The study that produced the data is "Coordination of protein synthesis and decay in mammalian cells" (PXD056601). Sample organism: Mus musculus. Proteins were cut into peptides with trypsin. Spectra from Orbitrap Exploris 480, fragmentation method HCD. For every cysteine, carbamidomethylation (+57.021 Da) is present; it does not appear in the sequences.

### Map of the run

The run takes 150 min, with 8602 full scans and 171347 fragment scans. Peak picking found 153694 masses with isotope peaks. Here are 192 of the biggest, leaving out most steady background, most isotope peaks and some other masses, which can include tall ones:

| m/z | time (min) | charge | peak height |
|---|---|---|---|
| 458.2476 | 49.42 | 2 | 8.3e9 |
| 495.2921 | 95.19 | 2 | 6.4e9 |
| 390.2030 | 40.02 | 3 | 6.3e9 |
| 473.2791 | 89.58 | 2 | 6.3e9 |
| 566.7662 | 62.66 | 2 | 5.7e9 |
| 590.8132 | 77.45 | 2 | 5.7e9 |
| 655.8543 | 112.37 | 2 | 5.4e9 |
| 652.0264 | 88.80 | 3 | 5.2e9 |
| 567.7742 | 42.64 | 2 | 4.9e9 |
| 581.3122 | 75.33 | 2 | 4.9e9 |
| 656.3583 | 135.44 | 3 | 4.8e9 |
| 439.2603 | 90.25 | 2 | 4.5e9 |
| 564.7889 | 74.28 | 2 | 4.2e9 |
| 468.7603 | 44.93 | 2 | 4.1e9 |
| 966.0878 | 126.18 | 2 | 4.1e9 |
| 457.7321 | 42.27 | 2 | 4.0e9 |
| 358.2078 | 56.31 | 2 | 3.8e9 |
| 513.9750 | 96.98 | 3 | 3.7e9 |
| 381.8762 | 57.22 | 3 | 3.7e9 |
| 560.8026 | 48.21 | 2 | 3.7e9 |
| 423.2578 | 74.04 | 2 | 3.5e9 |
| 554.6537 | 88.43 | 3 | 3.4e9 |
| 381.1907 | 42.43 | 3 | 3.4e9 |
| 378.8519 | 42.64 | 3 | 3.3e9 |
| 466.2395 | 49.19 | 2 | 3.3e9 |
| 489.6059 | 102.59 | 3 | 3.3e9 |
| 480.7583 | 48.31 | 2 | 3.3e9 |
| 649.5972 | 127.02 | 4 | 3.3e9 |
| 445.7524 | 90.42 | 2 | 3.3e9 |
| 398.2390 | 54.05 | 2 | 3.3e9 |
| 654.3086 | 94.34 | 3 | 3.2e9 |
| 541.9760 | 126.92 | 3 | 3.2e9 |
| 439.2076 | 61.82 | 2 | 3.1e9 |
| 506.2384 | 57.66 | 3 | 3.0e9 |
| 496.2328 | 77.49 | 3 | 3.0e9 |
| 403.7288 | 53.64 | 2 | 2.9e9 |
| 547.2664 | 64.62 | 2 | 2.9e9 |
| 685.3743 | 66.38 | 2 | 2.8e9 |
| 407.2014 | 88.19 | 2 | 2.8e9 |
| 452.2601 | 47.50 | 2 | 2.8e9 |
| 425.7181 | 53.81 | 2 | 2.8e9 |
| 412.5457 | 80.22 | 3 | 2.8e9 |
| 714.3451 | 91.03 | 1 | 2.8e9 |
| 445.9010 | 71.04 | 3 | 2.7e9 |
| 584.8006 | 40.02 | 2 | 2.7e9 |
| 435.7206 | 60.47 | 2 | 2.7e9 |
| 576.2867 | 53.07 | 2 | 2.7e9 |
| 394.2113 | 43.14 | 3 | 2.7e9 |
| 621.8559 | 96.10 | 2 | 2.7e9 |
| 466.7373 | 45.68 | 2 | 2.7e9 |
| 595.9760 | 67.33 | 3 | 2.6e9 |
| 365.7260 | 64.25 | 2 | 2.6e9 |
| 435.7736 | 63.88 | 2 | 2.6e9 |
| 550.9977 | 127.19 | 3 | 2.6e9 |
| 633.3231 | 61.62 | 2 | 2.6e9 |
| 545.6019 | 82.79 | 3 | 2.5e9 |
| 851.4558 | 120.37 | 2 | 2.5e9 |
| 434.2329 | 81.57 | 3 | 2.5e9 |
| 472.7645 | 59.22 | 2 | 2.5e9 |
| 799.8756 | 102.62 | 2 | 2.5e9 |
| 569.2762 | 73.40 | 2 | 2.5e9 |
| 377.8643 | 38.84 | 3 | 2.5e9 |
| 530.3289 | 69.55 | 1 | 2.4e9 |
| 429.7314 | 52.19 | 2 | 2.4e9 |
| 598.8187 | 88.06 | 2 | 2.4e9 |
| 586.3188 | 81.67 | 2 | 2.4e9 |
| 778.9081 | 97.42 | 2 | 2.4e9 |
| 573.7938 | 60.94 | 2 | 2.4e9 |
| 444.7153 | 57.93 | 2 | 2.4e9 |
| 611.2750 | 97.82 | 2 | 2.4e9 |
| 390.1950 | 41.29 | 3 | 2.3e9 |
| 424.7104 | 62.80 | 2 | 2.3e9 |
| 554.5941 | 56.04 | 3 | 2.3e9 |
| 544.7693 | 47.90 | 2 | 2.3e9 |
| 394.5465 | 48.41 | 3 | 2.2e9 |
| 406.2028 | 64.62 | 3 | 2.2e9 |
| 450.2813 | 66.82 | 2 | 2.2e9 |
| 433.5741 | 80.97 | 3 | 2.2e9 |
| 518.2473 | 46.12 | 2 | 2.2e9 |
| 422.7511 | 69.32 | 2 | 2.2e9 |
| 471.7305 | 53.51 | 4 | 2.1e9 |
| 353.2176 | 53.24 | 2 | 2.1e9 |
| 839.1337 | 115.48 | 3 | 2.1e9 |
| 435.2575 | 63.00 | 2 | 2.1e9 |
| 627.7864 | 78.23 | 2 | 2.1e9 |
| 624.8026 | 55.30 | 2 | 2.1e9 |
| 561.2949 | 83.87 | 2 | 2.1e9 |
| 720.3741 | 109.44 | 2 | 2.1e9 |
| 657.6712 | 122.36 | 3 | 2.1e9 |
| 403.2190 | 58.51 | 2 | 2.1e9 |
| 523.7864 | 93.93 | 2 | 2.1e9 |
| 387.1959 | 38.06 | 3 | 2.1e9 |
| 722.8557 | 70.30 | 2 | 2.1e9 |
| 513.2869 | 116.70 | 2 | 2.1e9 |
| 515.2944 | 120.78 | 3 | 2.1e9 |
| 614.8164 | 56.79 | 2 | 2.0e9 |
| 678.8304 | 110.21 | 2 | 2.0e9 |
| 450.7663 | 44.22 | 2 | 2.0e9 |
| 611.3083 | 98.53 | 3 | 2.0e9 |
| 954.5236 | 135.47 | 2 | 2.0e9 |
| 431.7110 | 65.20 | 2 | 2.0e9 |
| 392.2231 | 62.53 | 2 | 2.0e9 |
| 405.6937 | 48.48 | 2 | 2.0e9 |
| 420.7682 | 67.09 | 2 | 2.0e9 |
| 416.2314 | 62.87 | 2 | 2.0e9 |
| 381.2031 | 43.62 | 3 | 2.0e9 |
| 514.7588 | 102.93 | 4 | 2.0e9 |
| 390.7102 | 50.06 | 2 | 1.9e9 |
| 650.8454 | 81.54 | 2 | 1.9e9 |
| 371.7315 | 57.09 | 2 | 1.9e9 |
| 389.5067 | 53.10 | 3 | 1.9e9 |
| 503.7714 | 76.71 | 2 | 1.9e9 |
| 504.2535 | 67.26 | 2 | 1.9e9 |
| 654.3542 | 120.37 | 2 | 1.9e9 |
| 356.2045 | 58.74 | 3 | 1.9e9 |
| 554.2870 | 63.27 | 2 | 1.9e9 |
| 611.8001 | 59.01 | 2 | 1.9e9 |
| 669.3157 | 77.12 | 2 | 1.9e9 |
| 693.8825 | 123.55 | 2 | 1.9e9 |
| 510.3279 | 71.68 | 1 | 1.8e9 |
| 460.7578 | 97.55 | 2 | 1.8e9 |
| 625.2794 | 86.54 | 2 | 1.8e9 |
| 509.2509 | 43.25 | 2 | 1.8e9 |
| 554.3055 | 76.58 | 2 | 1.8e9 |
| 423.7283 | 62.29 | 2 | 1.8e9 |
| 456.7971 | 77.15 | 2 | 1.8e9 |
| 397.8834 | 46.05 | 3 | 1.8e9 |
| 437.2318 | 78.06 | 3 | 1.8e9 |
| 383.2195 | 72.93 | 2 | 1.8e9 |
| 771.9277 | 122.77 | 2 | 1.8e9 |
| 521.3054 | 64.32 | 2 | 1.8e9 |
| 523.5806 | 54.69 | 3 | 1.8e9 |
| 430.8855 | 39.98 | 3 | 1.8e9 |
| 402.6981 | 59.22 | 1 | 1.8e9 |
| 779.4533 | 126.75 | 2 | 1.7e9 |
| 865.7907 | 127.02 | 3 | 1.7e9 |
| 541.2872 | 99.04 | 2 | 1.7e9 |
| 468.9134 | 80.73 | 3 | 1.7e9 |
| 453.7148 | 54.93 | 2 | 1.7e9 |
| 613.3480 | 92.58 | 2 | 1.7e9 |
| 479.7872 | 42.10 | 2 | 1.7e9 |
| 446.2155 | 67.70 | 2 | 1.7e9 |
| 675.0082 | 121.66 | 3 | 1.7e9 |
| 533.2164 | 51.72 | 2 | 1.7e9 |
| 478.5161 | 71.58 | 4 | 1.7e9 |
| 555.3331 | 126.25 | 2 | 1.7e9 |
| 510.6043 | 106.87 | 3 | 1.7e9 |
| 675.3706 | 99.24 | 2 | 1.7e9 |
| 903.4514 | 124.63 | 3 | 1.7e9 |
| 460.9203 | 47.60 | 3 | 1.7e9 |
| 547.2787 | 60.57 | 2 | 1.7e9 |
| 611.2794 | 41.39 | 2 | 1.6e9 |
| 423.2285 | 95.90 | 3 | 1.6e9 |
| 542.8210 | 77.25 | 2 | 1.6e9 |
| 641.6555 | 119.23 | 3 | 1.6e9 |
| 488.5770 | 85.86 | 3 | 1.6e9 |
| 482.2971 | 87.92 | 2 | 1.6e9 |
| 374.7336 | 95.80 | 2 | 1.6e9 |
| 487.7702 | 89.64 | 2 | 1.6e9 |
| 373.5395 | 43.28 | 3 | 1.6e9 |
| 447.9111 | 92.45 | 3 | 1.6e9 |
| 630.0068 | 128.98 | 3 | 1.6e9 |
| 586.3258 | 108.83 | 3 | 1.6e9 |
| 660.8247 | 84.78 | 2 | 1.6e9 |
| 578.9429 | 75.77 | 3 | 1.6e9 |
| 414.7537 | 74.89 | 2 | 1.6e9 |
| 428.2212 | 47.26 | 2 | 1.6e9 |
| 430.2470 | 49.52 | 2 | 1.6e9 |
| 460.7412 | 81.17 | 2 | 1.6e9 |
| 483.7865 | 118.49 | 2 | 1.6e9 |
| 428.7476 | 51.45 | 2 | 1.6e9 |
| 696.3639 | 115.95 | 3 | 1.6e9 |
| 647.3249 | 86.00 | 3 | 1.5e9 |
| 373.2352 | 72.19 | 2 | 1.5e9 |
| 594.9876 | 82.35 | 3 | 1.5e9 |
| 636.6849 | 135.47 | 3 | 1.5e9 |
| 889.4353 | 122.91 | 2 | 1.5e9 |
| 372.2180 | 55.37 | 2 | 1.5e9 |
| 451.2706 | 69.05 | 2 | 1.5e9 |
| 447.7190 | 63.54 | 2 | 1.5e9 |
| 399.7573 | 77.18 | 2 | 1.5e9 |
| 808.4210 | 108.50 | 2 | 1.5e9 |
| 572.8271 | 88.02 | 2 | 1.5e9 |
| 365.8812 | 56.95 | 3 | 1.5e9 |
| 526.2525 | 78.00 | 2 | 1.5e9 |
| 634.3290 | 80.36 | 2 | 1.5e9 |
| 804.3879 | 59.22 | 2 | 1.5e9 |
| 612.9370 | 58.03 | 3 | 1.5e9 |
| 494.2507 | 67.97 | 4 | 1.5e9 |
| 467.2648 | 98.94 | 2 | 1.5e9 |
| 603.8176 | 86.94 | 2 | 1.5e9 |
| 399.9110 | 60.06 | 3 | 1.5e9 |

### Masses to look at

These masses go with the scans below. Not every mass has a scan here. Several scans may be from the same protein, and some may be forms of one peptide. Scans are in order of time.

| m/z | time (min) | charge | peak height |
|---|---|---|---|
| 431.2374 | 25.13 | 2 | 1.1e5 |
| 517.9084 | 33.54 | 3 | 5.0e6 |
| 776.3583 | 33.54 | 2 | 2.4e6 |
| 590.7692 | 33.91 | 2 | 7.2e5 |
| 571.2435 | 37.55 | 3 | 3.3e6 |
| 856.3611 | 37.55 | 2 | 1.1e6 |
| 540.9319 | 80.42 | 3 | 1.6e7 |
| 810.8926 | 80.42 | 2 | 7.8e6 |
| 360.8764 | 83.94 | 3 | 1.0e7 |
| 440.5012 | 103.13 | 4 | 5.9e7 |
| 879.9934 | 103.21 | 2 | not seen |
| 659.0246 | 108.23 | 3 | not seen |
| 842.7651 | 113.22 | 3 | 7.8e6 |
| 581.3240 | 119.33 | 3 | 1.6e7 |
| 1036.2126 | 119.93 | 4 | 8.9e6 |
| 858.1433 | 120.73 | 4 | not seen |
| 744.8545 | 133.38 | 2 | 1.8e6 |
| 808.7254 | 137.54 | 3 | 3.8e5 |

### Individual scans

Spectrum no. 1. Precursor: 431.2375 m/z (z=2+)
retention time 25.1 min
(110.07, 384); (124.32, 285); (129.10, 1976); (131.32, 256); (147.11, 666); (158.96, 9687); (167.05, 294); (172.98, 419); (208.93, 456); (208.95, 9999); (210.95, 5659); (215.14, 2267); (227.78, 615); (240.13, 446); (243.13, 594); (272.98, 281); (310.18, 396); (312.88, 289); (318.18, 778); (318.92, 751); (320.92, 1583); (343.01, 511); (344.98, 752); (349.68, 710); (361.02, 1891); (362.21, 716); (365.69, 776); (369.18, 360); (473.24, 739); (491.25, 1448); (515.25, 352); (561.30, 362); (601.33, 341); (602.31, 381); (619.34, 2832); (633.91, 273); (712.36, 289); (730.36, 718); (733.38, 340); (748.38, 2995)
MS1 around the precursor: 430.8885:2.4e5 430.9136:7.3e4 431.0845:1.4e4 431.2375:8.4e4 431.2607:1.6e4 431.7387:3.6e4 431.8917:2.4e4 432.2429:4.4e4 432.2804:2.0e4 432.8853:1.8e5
Peak labels:
- y1-H2O, 129.10
- y1, 147.11
- a2, 215.14
- b2, 243.13
- y5^2+, 310.18
- y3, 362.21
- y6-H2O^2+, 365.69
- y4-H2O, 473.24
- y4, 491.25
- internal EKEQ, 515.25
- y5-H2O, 601.33
- y5-NH3, 602.31
- y5, 619.34
- y6-H2O, 730.36
- y6, 748.38
Sequences that fit:
#1 IEKEQSK - 90%
From: Heterogeneous nuclear ribonucleoproteins C1/C2 (Hnrnpc, Q9Z204)

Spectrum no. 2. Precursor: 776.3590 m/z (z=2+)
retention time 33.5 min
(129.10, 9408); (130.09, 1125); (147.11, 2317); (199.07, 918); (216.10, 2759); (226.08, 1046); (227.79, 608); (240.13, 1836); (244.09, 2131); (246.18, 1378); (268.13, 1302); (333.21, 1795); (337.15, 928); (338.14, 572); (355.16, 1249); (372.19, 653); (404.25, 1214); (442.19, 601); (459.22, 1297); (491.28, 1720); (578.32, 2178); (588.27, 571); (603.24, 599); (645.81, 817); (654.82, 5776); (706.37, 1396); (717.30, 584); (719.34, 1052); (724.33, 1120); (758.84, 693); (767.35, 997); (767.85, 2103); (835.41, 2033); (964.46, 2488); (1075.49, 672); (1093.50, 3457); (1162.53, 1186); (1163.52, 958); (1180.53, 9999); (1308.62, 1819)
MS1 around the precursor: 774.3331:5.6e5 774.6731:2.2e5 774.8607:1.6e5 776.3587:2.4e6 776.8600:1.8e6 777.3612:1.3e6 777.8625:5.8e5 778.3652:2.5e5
Peak labels:
- y1-H2O, 129.10
- y1-NH3, 130.09
- y1, 147.11
- a2, 216.10
- b2-H2O, 226.08
- b2, 244.09
- y2, 246.18
- y3, 333.21
- b3-NH3, 355.16
- b3, 372.19
- y4, 404.25
- b4-NH3, 442.19
- b4, 459.22
- y5, 491.28
- y6, 578.32
- b5, 588.27
- y12-H2O^2+, 645.81
- y12^2+, 654.82
- y7, 706.37
- b6, 717.30
- y13^2+, 719.34
- precursor-H2O^2+, 767.35
- precursor-NH3^2+, 767.85
- y8, 835.41
- y9, 964.46
- y10-H2O, 1075.49
- y10, 1093.50
- y11-H2O, 1162.53
- y11-NH3, 1163.52
- y11, 1180.53
- y12, 1308.62
Sequences that fit:
#1 NEKSEEEQSSASVK - 99%
From: Heterogeneous nuclear ribonucleoproteins C1/C2 (Hnrnpc, Q9Z204)

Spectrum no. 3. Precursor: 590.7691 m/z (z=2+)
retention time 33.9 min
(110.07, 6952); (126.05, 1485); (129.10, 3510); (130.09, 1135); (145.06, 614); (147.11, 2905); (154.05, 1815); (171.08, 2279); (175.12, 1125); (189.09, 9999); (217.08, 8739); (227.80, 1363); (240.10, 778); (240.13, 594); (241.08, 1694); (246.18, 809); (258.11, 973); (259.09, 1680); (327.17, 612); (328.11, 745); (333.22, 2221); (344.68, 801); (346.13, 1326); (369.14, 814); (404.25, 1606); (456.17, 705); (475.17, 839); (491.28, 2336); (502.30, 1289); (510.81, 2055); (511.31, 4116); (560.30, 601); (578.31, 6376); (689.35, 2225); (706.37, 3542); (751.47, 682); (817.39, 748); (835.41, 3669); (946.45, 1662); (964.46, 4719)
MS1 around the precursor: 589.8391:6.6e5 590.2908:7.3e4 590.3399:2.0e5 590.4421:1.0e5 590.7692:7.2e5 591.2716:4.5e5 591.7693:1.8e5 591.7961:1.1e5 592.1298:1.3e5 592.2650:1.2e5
Against scan 2, the neutral mass is about 371.18 Da lighter. The peaks in common include that scan's y2, y3, y4, y5, y6, y7, y8 and y9. Shifted by that mass: that scan's b5 to 217.08 (b2 here), b6 to 346.13 (b3 here).
Peak labels:
- y1-H2O, 129.10
- y1-NH3, 130.09
- y1, 147.11
- a2, 189.09
- b2, 217.08
- internal EQ-H2O, 240.10
- internal EE-H2O, 241.08
- y2, 246.18
- internal EQ, 258.11
- internal EE, 259.09
- b3-H2O, 328.11
- y3, 333.22
- y7-H2O^2+, 344.68
- b3, 346.13
- y4, 404.25
- b4, 475.17
- y5, 491.28
- y6-H2O, 560.30
- y6, 578.31
- y7-NH3, 689.35
- y7, 706.37
- y8, 835.41
- y9-H2O, 946.45
- y9, 964.46
Sequences that fit:
#1 SEEEQSSASVK - 99%
From: Heterogeneous nuclear ribonucleoproteins C1/C2 (Hnrnpc, Q9Z204)

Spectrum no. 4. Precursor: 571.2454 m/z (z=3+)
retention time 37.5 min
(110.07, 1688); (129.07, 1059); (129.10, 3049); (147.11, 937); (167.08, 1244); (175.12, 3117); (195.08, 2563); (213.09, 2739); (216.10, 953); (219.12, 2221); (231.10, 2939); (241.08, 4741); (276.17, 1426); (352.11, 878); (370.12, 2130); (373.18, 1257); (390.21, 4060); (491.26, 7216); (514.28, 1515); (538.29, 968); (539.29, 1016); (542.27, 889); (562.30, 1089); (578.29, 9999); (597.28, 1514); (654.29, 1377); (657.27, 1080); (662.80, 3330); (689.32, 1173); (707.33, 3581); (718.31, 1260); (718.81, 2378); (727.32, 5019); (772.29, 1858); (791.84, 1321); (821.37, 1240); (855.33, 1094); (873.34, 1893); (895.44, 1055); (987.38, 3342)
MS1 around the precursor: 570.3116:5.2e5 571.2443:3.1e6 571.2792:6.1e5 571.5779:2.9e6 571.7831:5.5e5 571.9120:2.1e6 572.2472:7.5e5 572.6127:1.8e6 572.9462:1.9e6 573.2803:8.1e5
Peak labels:
- y1, 175.12
- internal TN, 216.10
- a2, 231.10
- b2-H2O, 241.08
- y2, 276.17
- b3-H2O, 370.12
- y3-NH3, 373.18
- y3, 390.21
- y4, 491.26
- y5, 578.29
- y10^2+, 597.28
- y11-NH3^2+, 654.29
- b5-H2O, 657.27
- y11^2+, 662.80
- y6-H2O, 689.32
- y6, 707.33
- y12-H2O^2+, 718.31
- y12-NH3^2+, 718.81
- y12^2+, 727.32
- b6-H2O, 772.29
- y13^2+, 791.84
- y7, 821.37
- b7-H2O, 873.34
- b8-H2O, 987.38
Sequences that fit:
#1 EEEMRDTNESTNTR - 99%
From: Transmembrane emp24 domain-containing protein 10 (Tmed10, Q9D1D4)

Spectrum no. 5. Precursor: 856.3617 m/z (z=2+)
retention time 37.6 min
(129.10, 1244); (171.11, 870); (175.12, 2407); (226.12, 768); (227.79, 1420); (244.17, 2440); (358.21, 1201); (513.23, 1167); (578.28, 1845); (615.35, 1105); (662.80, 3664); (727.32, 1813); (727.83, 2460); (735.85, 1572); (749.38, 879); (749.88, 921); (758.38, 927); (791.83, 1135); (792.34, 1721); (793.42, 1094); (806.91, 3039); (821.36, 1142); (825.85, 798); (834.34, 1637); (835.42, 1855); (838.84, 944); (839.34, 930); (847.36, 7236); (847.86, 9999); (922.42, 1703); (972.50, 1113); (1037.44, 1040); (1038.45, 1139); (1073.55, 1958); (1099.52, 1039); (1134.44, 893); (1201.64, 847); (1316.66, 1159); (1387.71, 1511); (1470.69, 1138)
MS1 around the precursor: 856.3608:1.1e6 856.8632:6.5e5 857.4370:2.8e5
Same neutral mass as scan 4, at another charge and at about the same time. Recurring here: that scan's y1, y5, y7, y11^2+, y12^2+ and y13^2+.
Peak labels:
- y1, 175.12
- y5, 578.28
- y11^2+, 662.80
- y12^2+, 727.32
- y13^2+, 791.83
- y13^2+ isotope, 792.34
- y7, 821.36
- precursor-H2O^2+, 847.36
- precursor-NH3^2+, 847.86
- y8, 922.42
- y9, 1037.44
- y9 isotope, 1038.45
- b9, 1134.44
Sequences that fit:
#1 EEEMRDTNESTNTR - 99%
From: Transmembrane emp24 domain-containing protein 10 (Tmed10, Q9D1D4)

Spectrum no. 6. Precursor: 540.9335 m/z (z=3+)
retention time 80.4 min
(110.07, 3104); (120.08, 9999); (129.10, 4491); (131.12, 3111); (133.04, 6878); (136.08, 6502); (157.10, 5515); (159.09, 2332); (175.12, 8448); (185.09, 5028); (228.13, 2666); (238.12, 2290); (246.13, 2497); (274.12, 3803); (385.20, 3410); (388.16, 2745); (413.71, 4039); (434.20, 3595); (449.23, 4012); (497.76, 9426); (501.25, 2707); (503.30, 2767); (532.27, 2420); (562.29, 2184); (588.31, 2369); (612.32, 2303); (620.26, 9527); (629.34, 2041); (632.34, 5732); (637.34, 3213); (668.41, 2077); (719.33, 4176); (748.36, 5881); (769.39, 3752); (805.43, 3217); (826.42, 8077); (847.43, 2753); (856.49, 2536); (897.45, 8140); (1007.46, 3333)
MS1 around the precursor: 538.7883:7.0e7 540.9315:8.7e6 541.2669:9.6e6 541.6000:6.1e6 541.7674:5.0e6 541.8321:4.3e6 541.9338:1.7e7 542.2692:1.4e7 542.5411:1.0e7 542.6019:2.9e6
Peak labels:
- imm(C(cam)), 133.04
- y1, 175.12
- y4, 434.20
- b5-NH3, 612.32
- y6, 620.26
- b5, 629.34
- y7, 719.33
Sequences that fit:
#1 KLCLNICVGESGDR - 90%
From: Large ribosomal subunit protein uL5 (Rpl11, Q9CXW4)

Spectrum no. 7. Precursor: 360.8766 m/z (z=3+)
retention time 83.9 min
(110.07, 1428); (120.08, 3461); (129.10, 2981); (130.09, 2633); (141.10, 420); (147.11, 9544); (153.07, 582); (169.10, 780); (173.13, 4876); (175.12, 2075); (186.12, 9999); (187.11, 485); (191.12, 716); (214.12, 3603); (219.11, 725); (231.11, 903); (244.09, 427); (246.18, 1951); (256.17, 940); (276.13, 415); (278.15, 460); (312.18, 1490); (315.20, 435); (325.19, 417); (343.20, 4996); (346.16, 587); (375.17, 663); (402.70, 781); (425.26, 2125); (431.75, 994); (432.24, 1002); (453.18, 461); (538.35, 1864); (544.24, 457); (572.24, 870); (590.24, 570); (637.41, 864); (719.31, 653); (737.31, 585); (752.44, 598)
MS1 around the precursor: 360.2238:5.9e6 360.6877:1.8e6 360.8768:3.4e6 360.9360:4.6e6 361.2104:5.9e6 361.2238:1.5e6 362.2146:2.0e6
Peak labels:
- imm(H), 110.07
- a2, 173.13
- y1, 175.12
- y2, 312.18
- y3, 425.26
- y7-H2O^2+, 431.75
- y7-NH3^2+, 432.24
- y4, 538.35
- y5, 637.41
- y6, 752.44
Sequences that fit:
#1 SLQDVLLHR - 99%
From: Dual serine/threonine and tyrosine protein kinase (Dstyk, Q6XUX1)

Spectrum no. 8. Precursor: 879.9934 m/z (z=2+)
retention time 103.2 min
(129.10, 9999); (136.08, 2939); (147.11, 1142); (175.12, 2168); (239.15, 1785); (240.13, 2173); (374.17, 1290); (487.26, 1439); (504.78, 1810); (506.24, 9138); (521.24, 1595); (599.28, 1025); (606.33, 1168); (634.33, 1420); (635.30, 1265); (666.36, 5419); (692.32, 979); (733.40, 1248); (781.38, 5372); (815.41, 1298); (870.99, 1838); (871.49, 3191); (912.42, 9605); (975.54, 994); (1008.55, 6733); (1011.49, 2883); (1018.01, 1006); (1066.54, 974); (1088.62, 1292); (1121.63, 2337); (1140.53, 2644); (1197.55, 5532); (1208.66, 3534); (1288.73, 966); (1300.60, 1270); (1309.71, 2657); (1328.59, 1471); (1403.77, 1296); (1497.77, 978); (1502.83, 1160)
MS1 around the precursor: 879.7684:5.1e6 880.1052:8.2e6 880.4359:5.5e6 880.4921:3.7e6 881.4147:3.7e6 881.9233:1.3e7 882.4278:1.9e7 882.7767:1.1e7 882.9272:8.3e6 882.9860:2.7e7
Peak labels:
- y1-H2O, 129.10
- y1, 147.11
- b2-H2O, 239.15
- b2-NH3, 240.13
- precursor-H2O^2+, 870.99
- precursor-NH3^2+, 871.49
- y9, 1088.62
- y11, 1288.73
- y12, 1403.77
- y13, 1502.83
Sequences that fit:
#1 QKVDSLLESLEKIEK - 90%
From: Heterogeneous nuclear ribonucleoproteins C1/C2 (Hnrnpc, Q9Z204)

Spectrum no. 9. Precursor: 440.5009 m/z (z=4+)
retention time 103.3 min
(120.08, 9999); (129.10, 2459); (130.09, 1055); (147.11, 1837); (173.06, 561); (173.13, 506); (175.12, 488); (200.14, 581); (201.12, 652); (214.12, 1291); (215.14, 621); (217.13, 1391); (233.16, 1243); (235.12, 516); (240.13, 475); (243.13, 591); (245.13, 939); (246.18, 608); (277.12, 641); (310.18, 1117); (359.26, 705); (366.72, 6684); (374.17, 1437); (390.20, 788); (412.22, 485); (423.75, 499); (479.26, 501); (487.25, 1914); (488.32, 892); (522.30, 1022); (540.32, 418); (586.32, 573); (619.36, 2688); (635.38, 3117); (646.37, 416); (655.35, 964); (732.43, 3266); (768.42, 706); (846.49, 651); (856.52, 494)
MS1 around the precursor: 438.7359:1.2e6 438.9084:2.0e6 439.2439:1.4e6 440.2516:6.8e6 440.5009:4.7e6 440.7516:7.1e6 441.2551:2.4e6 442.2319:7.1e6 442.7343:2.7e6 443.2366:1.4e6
Peak labels:
- b2-H2O^2+, 120.08
- y1-H2O, 129.10
- y1-NH3, 130.09
- y1, 147.11
- b2-NH3, 240.13
- y7^2+, 423.75
- y8-H2O^2+, 479.26
- y5, 646.37
- y7, 846.49
Sequences that fit:
#1 QKVDSLLESLEKIEK - 60%
From: Heterogeneous nuclear ribonucleoproteins C1/C2 (Hnrnpc, Q9Z204), if the peptide is right

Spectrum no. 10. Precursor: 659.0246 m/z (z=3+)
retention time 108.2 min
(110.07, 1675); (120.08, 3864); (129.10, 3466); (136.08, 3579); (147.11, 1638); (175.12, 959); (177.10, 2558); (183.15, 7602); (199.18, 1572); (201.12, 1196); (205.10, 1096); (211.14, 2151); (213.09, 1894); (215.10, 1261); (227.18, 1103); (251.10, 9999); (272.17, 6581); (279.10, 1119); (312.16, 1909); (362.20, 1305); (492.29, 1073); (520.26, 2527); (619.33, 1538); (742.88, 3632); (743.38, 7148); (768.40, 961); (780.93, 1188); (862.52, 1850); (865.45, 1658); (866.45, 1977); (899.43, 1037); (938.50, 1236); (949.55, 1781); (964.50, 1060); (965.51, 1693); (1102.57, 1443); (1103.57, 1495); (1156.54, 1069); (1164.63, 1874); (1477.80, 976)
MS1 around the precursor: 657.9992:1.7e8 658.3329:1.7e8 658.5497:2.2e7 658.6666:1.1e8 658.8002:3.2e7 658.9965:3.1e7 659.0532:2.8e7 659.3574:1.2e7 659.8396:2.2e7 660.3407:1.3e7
Peak labels:
- y1-H2O, 129.10
- y1, 147.11
- b2, 215.10
- y3, 362.20
- y13^2+, 780.93
- y16^2+, 938.50
Sequences that fit:
#1 VDSLLESLEKIEKEQSK - 90%
From: Heterogeneous nuclear ribonucleoproteins C1/C2 (Hnrnpc, Q9Z204)

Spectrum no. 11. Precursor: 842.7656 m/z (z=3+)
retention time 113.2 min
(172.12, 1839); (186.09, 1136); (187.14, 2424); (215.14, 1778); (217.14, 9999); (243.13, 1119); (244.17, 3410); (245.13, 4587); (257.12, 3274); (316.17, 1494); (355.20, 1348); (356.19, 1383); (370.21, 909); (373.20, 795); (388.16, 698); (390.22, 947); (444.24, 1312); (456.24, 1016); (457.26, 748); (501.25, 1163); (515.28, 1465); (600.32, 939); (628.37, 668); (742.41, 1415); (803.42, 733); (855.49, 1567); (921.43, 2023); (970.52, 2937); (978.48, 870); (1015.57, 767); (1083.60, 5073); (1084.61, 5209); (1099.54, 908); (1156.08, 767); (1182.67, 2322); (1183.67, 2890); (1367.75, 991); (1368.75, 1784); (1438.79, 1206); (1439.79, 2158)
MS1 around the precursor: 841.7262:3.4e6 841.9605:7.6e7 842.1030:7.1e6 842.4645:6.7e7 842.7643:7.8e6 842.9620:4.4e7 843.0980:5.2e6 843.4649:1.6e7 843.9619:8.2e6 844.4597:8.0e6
Peak labels:
- y2, 244.17
- internal AGQ, 257.12
- y3-H2O, 355.20
- internal AGQV, 356.19
- b5, 370.21
- y4, 444.24
- y5, 515.28
- y6, 628.37
- y7, 742.41
- y8, 855.49
- y9, 970.52
- y10, 1083.60
- y10 isotope, 1084.61
- y11, 1182.67
- y11 isotope, 1183.67
- y13, 1367.75
- y14, 1438.79
Sequences that fit:
#1 AAVAGEDGR[+0.9840]M[+15.9949]IAGQVLDINLAAEPK - 95%
From: Heterogeneous nuclear ribonucleoproteins C1/C2 (Hnrnpc, Q9Z204)

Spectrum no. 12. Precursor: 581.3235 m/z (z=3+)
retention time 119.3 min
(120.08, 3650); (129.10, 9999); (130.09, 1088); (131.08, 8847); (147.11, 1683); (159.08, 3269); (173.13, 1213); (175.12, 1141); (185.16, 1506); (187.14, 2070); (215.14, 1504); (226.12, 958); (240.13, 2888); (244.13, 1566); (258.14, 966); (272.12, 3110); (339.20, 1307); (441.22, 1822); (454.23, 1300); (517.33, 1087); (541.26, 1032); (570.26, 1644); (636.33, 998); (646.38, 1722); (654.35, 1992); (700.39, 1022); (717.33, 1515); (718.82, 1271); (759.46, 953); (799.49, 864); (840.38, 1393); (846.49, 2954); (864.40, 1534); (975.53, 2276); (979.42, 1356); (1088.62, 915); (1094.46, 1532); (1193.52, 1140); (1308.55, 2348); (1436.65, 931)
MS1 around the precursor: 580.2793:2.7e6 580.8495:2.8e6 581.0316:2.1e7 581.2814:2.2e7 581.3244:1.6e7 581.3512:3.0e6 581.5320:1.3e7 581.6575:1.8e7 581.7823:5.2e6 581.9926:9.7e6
Peak labels:
- y1-H2O, 129.10
- y1-NH3, 130.09
- y1, 147.11
- b2, 240.13
- y2-H2O, 258.14
- b3, 339.20
- b4, 454.23
- y4, 517.33
- b6-H2O, 636.33
- y5, 646.38
- b6, 654.35
- y6, 759.46
- y7, 846.49
- y8, 975.53
- y9, 1088.62
Sequences that fit:
#1 [-17.0265]-QKVDSLLESLEKIEK - 99%
From: Heterogeneous nuclear ribonucleoproteins C1/C2 (Hnrnpc, Q9Z204)
Another precursor seems to contribute: SADGVIVSGVKDVDDFFEHER (4+, m/z 581.03): b2 159.08, y1 175.12, y3 441.22, y4 570.26, y5 717.33, y6 864.40, y7 979.42, y8 1094.46, y9 1193.52, y10 1308.55, y11 1436.65

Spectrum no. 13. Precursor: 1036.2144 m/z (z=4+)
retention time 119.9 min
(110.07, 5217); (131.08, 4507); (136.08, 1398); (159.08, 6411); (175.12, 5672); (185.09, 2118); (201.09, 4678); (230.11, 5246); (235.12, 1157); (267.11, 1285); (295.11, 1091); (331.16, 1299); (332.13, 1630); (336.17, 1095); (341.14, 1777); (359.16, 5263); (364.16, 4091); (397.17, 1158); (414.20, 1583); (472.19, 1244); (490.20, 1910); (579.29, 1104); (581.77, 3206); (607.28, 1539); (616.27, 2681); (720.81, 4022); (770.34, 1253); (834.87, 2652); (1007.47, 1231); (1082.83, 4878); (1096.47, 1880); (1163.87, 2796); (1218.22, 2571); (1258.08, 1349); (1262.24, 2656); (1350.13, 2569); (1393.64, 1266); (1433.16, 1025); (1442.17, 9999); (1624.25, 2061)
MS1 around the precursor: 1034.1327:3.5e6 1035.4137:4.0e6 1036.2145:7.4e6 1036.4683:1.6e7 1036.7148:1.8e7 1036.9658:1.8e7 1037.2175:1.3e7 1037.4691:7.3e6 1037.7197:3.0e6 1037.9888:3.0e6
Peak labels:
- imm(H), 110.07
- a2, 131.08
- imm(Y), 136.08
- b2, 159.08
- y1, 175.12
- internal PS, 185.09
- internal AE, 201.09
- b3, 230.11
- internal HP, 235.12
- a4, 331.16
- internal AEM, 332.13
- b4-H2O, 341.14
- b4, 359.16
- internal PEH, 364.16
- b5-H2O, 472.19
- b5, 490.20
- y8^2+, 581.77
- y4, 616.27
- y10^2+, 720.81
- y12^2+, 834.87
- y25^3+, 1007.47
- y27^3+, 1082.83
- y17^2+, 1096.47
- y30^3+, 1163.87
- y31^3+, 1218.22
- y20^2+, 1258.08
- y22^2+, 1350.13
- y23^2+, 1393.64
- b27^2+, 1433.16
- y24^2+, 1442.17
Sequences that fit:
#1 SAAEMYGSVPEHPSPSPLLSSSFDLDYDFQRDYYDR - 99%
From: Heterogeneous nuclear ribonucleoproteins C1/C2 (Hnrnpc, Q9Z204)

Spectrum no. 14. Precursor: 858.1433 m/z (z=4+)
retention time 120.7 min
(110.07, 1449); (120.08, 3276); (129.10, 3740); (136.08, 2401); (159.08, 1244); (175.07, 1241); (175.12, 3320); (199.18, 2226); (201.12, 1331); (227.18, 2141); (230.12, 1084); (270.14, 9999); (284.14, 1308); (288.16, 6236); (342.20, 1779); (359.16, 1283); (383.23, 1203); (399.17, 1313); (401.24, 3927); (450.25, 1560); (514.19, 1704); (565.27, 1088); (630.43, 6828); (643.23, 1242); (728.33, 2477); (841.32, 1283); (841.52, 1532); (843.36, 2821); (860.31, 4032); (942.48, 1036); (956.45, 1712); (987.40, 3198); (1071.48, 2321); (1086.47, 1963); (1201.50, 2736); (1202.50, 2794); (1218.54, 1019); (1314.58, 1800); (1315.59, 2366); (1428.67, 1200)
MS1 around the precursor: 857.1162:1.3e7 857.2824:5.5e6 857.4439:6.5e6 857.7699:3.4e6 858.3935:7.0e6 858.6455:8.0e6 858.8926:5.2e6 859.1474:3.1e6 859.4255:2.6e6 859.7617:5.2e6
Compared with scan 13, the neutral mass is about 712.28 Da lighter. Shared peaks include that scan's b2, b3, b4 and y1.
Peak labels:
- imm(H), 110.07
- imm(F), 120.08
- imm(Y), 136.08
- b2, 159.08
- y1, 175.12
- b3, 230.12
- internal LSS-H2O, 270.14
- internal LSS, 288.16
- b4, 359.16
- internal LLSS, 401.24
- y3, 450.25
- y4, 565.27
- y5, 728.33
- y6, 843.36
- y7, 956.45
- y8, 1071.48
- y9-NH3, 1201.50
- y9-NH3 isotope, 1202.50
- y9, 1218.54
Sequences that fit:
#1 SAAEMYGSVPEHPSPSPLLSSSFDLDYDFQR - 90%
From: Heterogeneous nuclear ribonucleoproteins C1/C2 (Hnrnpc, Q9Z204)

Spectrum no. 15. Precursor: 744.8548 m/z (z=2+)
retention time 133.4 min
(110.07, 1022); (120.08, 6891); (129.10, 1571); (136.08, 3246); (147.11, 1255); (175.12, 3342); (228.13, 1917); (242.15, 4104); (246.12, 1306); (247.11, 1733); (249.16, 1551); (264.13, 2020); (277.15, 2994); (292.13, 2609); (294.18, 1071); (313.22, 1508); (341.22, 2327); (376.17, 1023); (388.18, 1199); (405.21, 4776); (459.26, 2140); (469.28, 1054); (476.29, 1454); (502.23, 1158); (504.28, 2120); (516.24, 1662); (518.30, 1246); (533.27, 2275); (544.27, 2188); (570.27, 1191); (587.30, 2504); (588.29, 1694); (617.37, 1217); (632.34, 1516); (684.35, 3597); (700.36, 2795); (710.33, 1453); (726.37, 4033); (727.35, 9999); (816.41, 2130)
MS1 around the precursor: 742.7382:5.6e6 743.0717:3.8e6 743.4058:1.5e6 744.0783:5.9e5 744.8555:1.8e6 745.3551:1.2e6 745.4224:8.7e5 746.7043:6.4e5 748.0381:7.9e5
Peak labels:
- imm(F), 120.08
- y1-H2O, 129.10
- imm(Y), 136.08
- y1, 147.11
- a2, 264.13
- y2-NH3, 277.15
- b2, 292.13
- y2, 294.18
- internal FPM, 376.17
- y6, 816.41
Sequences that fit:
#1 QYFSFPMFFFK - 90%
From: Dual serine/threonine and tyrosine protein kinase (Dstyk, Q6XUX1)

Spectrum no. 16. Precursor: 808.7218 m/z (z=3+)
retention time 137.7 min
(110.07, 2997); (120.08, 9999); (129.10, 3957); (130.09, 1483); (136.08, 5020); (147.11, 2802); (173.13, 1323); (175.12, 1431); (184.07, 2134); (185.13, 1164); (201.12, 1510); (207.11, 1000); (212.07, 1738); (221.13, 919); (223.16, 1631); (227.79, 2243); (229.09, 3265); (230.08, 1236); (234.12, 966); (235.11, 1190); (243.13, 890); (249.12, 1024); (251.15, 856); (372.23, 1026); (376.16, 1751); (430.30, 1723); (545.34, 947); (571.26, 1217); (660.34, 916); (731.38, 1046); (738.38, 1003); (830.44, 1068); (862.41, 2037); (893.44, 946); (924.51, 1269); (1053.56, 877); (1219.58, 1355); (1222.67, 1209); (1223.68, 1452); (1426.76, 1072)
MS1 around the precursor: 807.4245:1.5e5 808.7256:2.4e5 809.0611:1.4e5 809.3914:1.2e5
Peak labels:
- imm(H), 110.07
- imm(F), 120.08
- y1-H2O, 129.10
- y1-NH3, 130.09
- y1, 147.11
- internal FS-CO, 207.11
- b2-NH3, 212.07
- internal HI-CO, 223.16
- b2, 229.09
- internal FS, 235.11
- internal HI, 251.15
- b3, 376.16
- y4, 430.30
- y5, 545.34
- y8, 924.51
- y11, 1222.67
- y11 isotope, 1223.68
- y13, 1426.76
Sequences that fit:
#1 NNFSDTGNFGFGIQEHIDLGIK picked at isotope +1 - 55%
#2 NNFSDTGN[+0.9840]FGFGIQEHIDLGIK - 15%
#3 NNFSDTGNFGFGIQ[+0.9840]EHIDLGIK - 15%
From: Large ribosomal subunit protein uL5 (Rpl11, Q9CXW4)

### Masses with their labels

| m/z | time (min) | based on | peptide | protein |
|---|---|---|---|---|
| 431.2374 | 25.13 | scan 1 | IEKEQSK | Hnrnpc |
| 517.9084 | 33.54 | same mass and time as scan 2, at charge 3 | NEKSEEEQSSASVK | Hnrnpc |
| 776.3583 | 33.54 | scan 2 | NEKSEEEQSSASVK | Hnrnpc |
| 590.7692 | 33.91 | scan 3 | SEEEQSSASVK | Hnrnpc |
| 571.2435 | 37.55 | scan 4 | EEEMRDTNESTNTR | Tmed10 |
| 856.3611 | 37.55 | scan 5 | EEEMRDTNESTNTR | Tmed10 |
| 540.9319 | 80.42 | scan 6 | KLCLNICVGESGDR | Rpl11 |
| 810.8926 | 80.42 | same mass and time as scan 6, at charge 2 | KLCLNICVGESGDR | Rpl11 |
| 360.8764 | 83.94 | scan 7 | SLQDVLLHR | Dstyk |
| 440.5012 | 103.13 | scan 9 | QKVDSLLESLEKIEK (uncertain) | Hnrnpc, if the peptide is right |
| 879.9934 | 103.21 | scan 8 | QKVDSLLESLEKIEK | Hnrnpc |
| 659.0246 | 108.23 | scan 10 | VDSLLESLEKIEKEQSK | Hnrnpc |
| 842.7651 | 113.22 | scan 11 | AAVAGEDGR[+0.9840]M[+15.9949]IAGQVLDINLAAEPK | Hnrnpc |
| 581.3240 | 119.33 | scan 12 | [-17.0265]-QKVDSLLESLEKIEK | Hnrnpc |
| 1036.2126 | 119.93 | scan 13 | SAAEMYGSVPEHPSPSPLLSSSFDLDYDFQRDYYDR | Hnrnpc |
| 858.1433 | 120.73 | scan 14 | SAAEMYGSVPEHPSPSPLLSSSFDLDYDFQR | Hnrnpc |
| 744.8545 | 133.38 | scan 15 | QYFSFPMFFFK | Dstyk |
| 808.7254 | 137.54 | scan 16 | NNFSDTGNFGFGIQEHIDLGIK picked at isotope +1 (modification uncertain) | Rpl11 |

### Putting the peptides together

- Scans 1, 2, 3, 8, 10, 11, 12, 13 and 14: 8 peptides of Heterogeneous nuclear ribonucleoproteins C1/C2 (Hnrnpc, Q9Z204). These scans cover residues 65-89, 100-135, 206-224 and 238-251 of its 313 residues. Scan 9 may belong here too.
- Scans 6 and 16: 2 peptides of Large ribosomal subunit protein uL5 (Rpl11, Q9CXW4). These scans cover residues 19-32 and 97-118 of its 178 residues.
- Scans 7 and 15: 2 peptides of Dual serine/threonine and tyrosine protein kinase (Dstyk, Q6XUX1). These scans cover residues 270-280 and 640-648 of its 927 residues.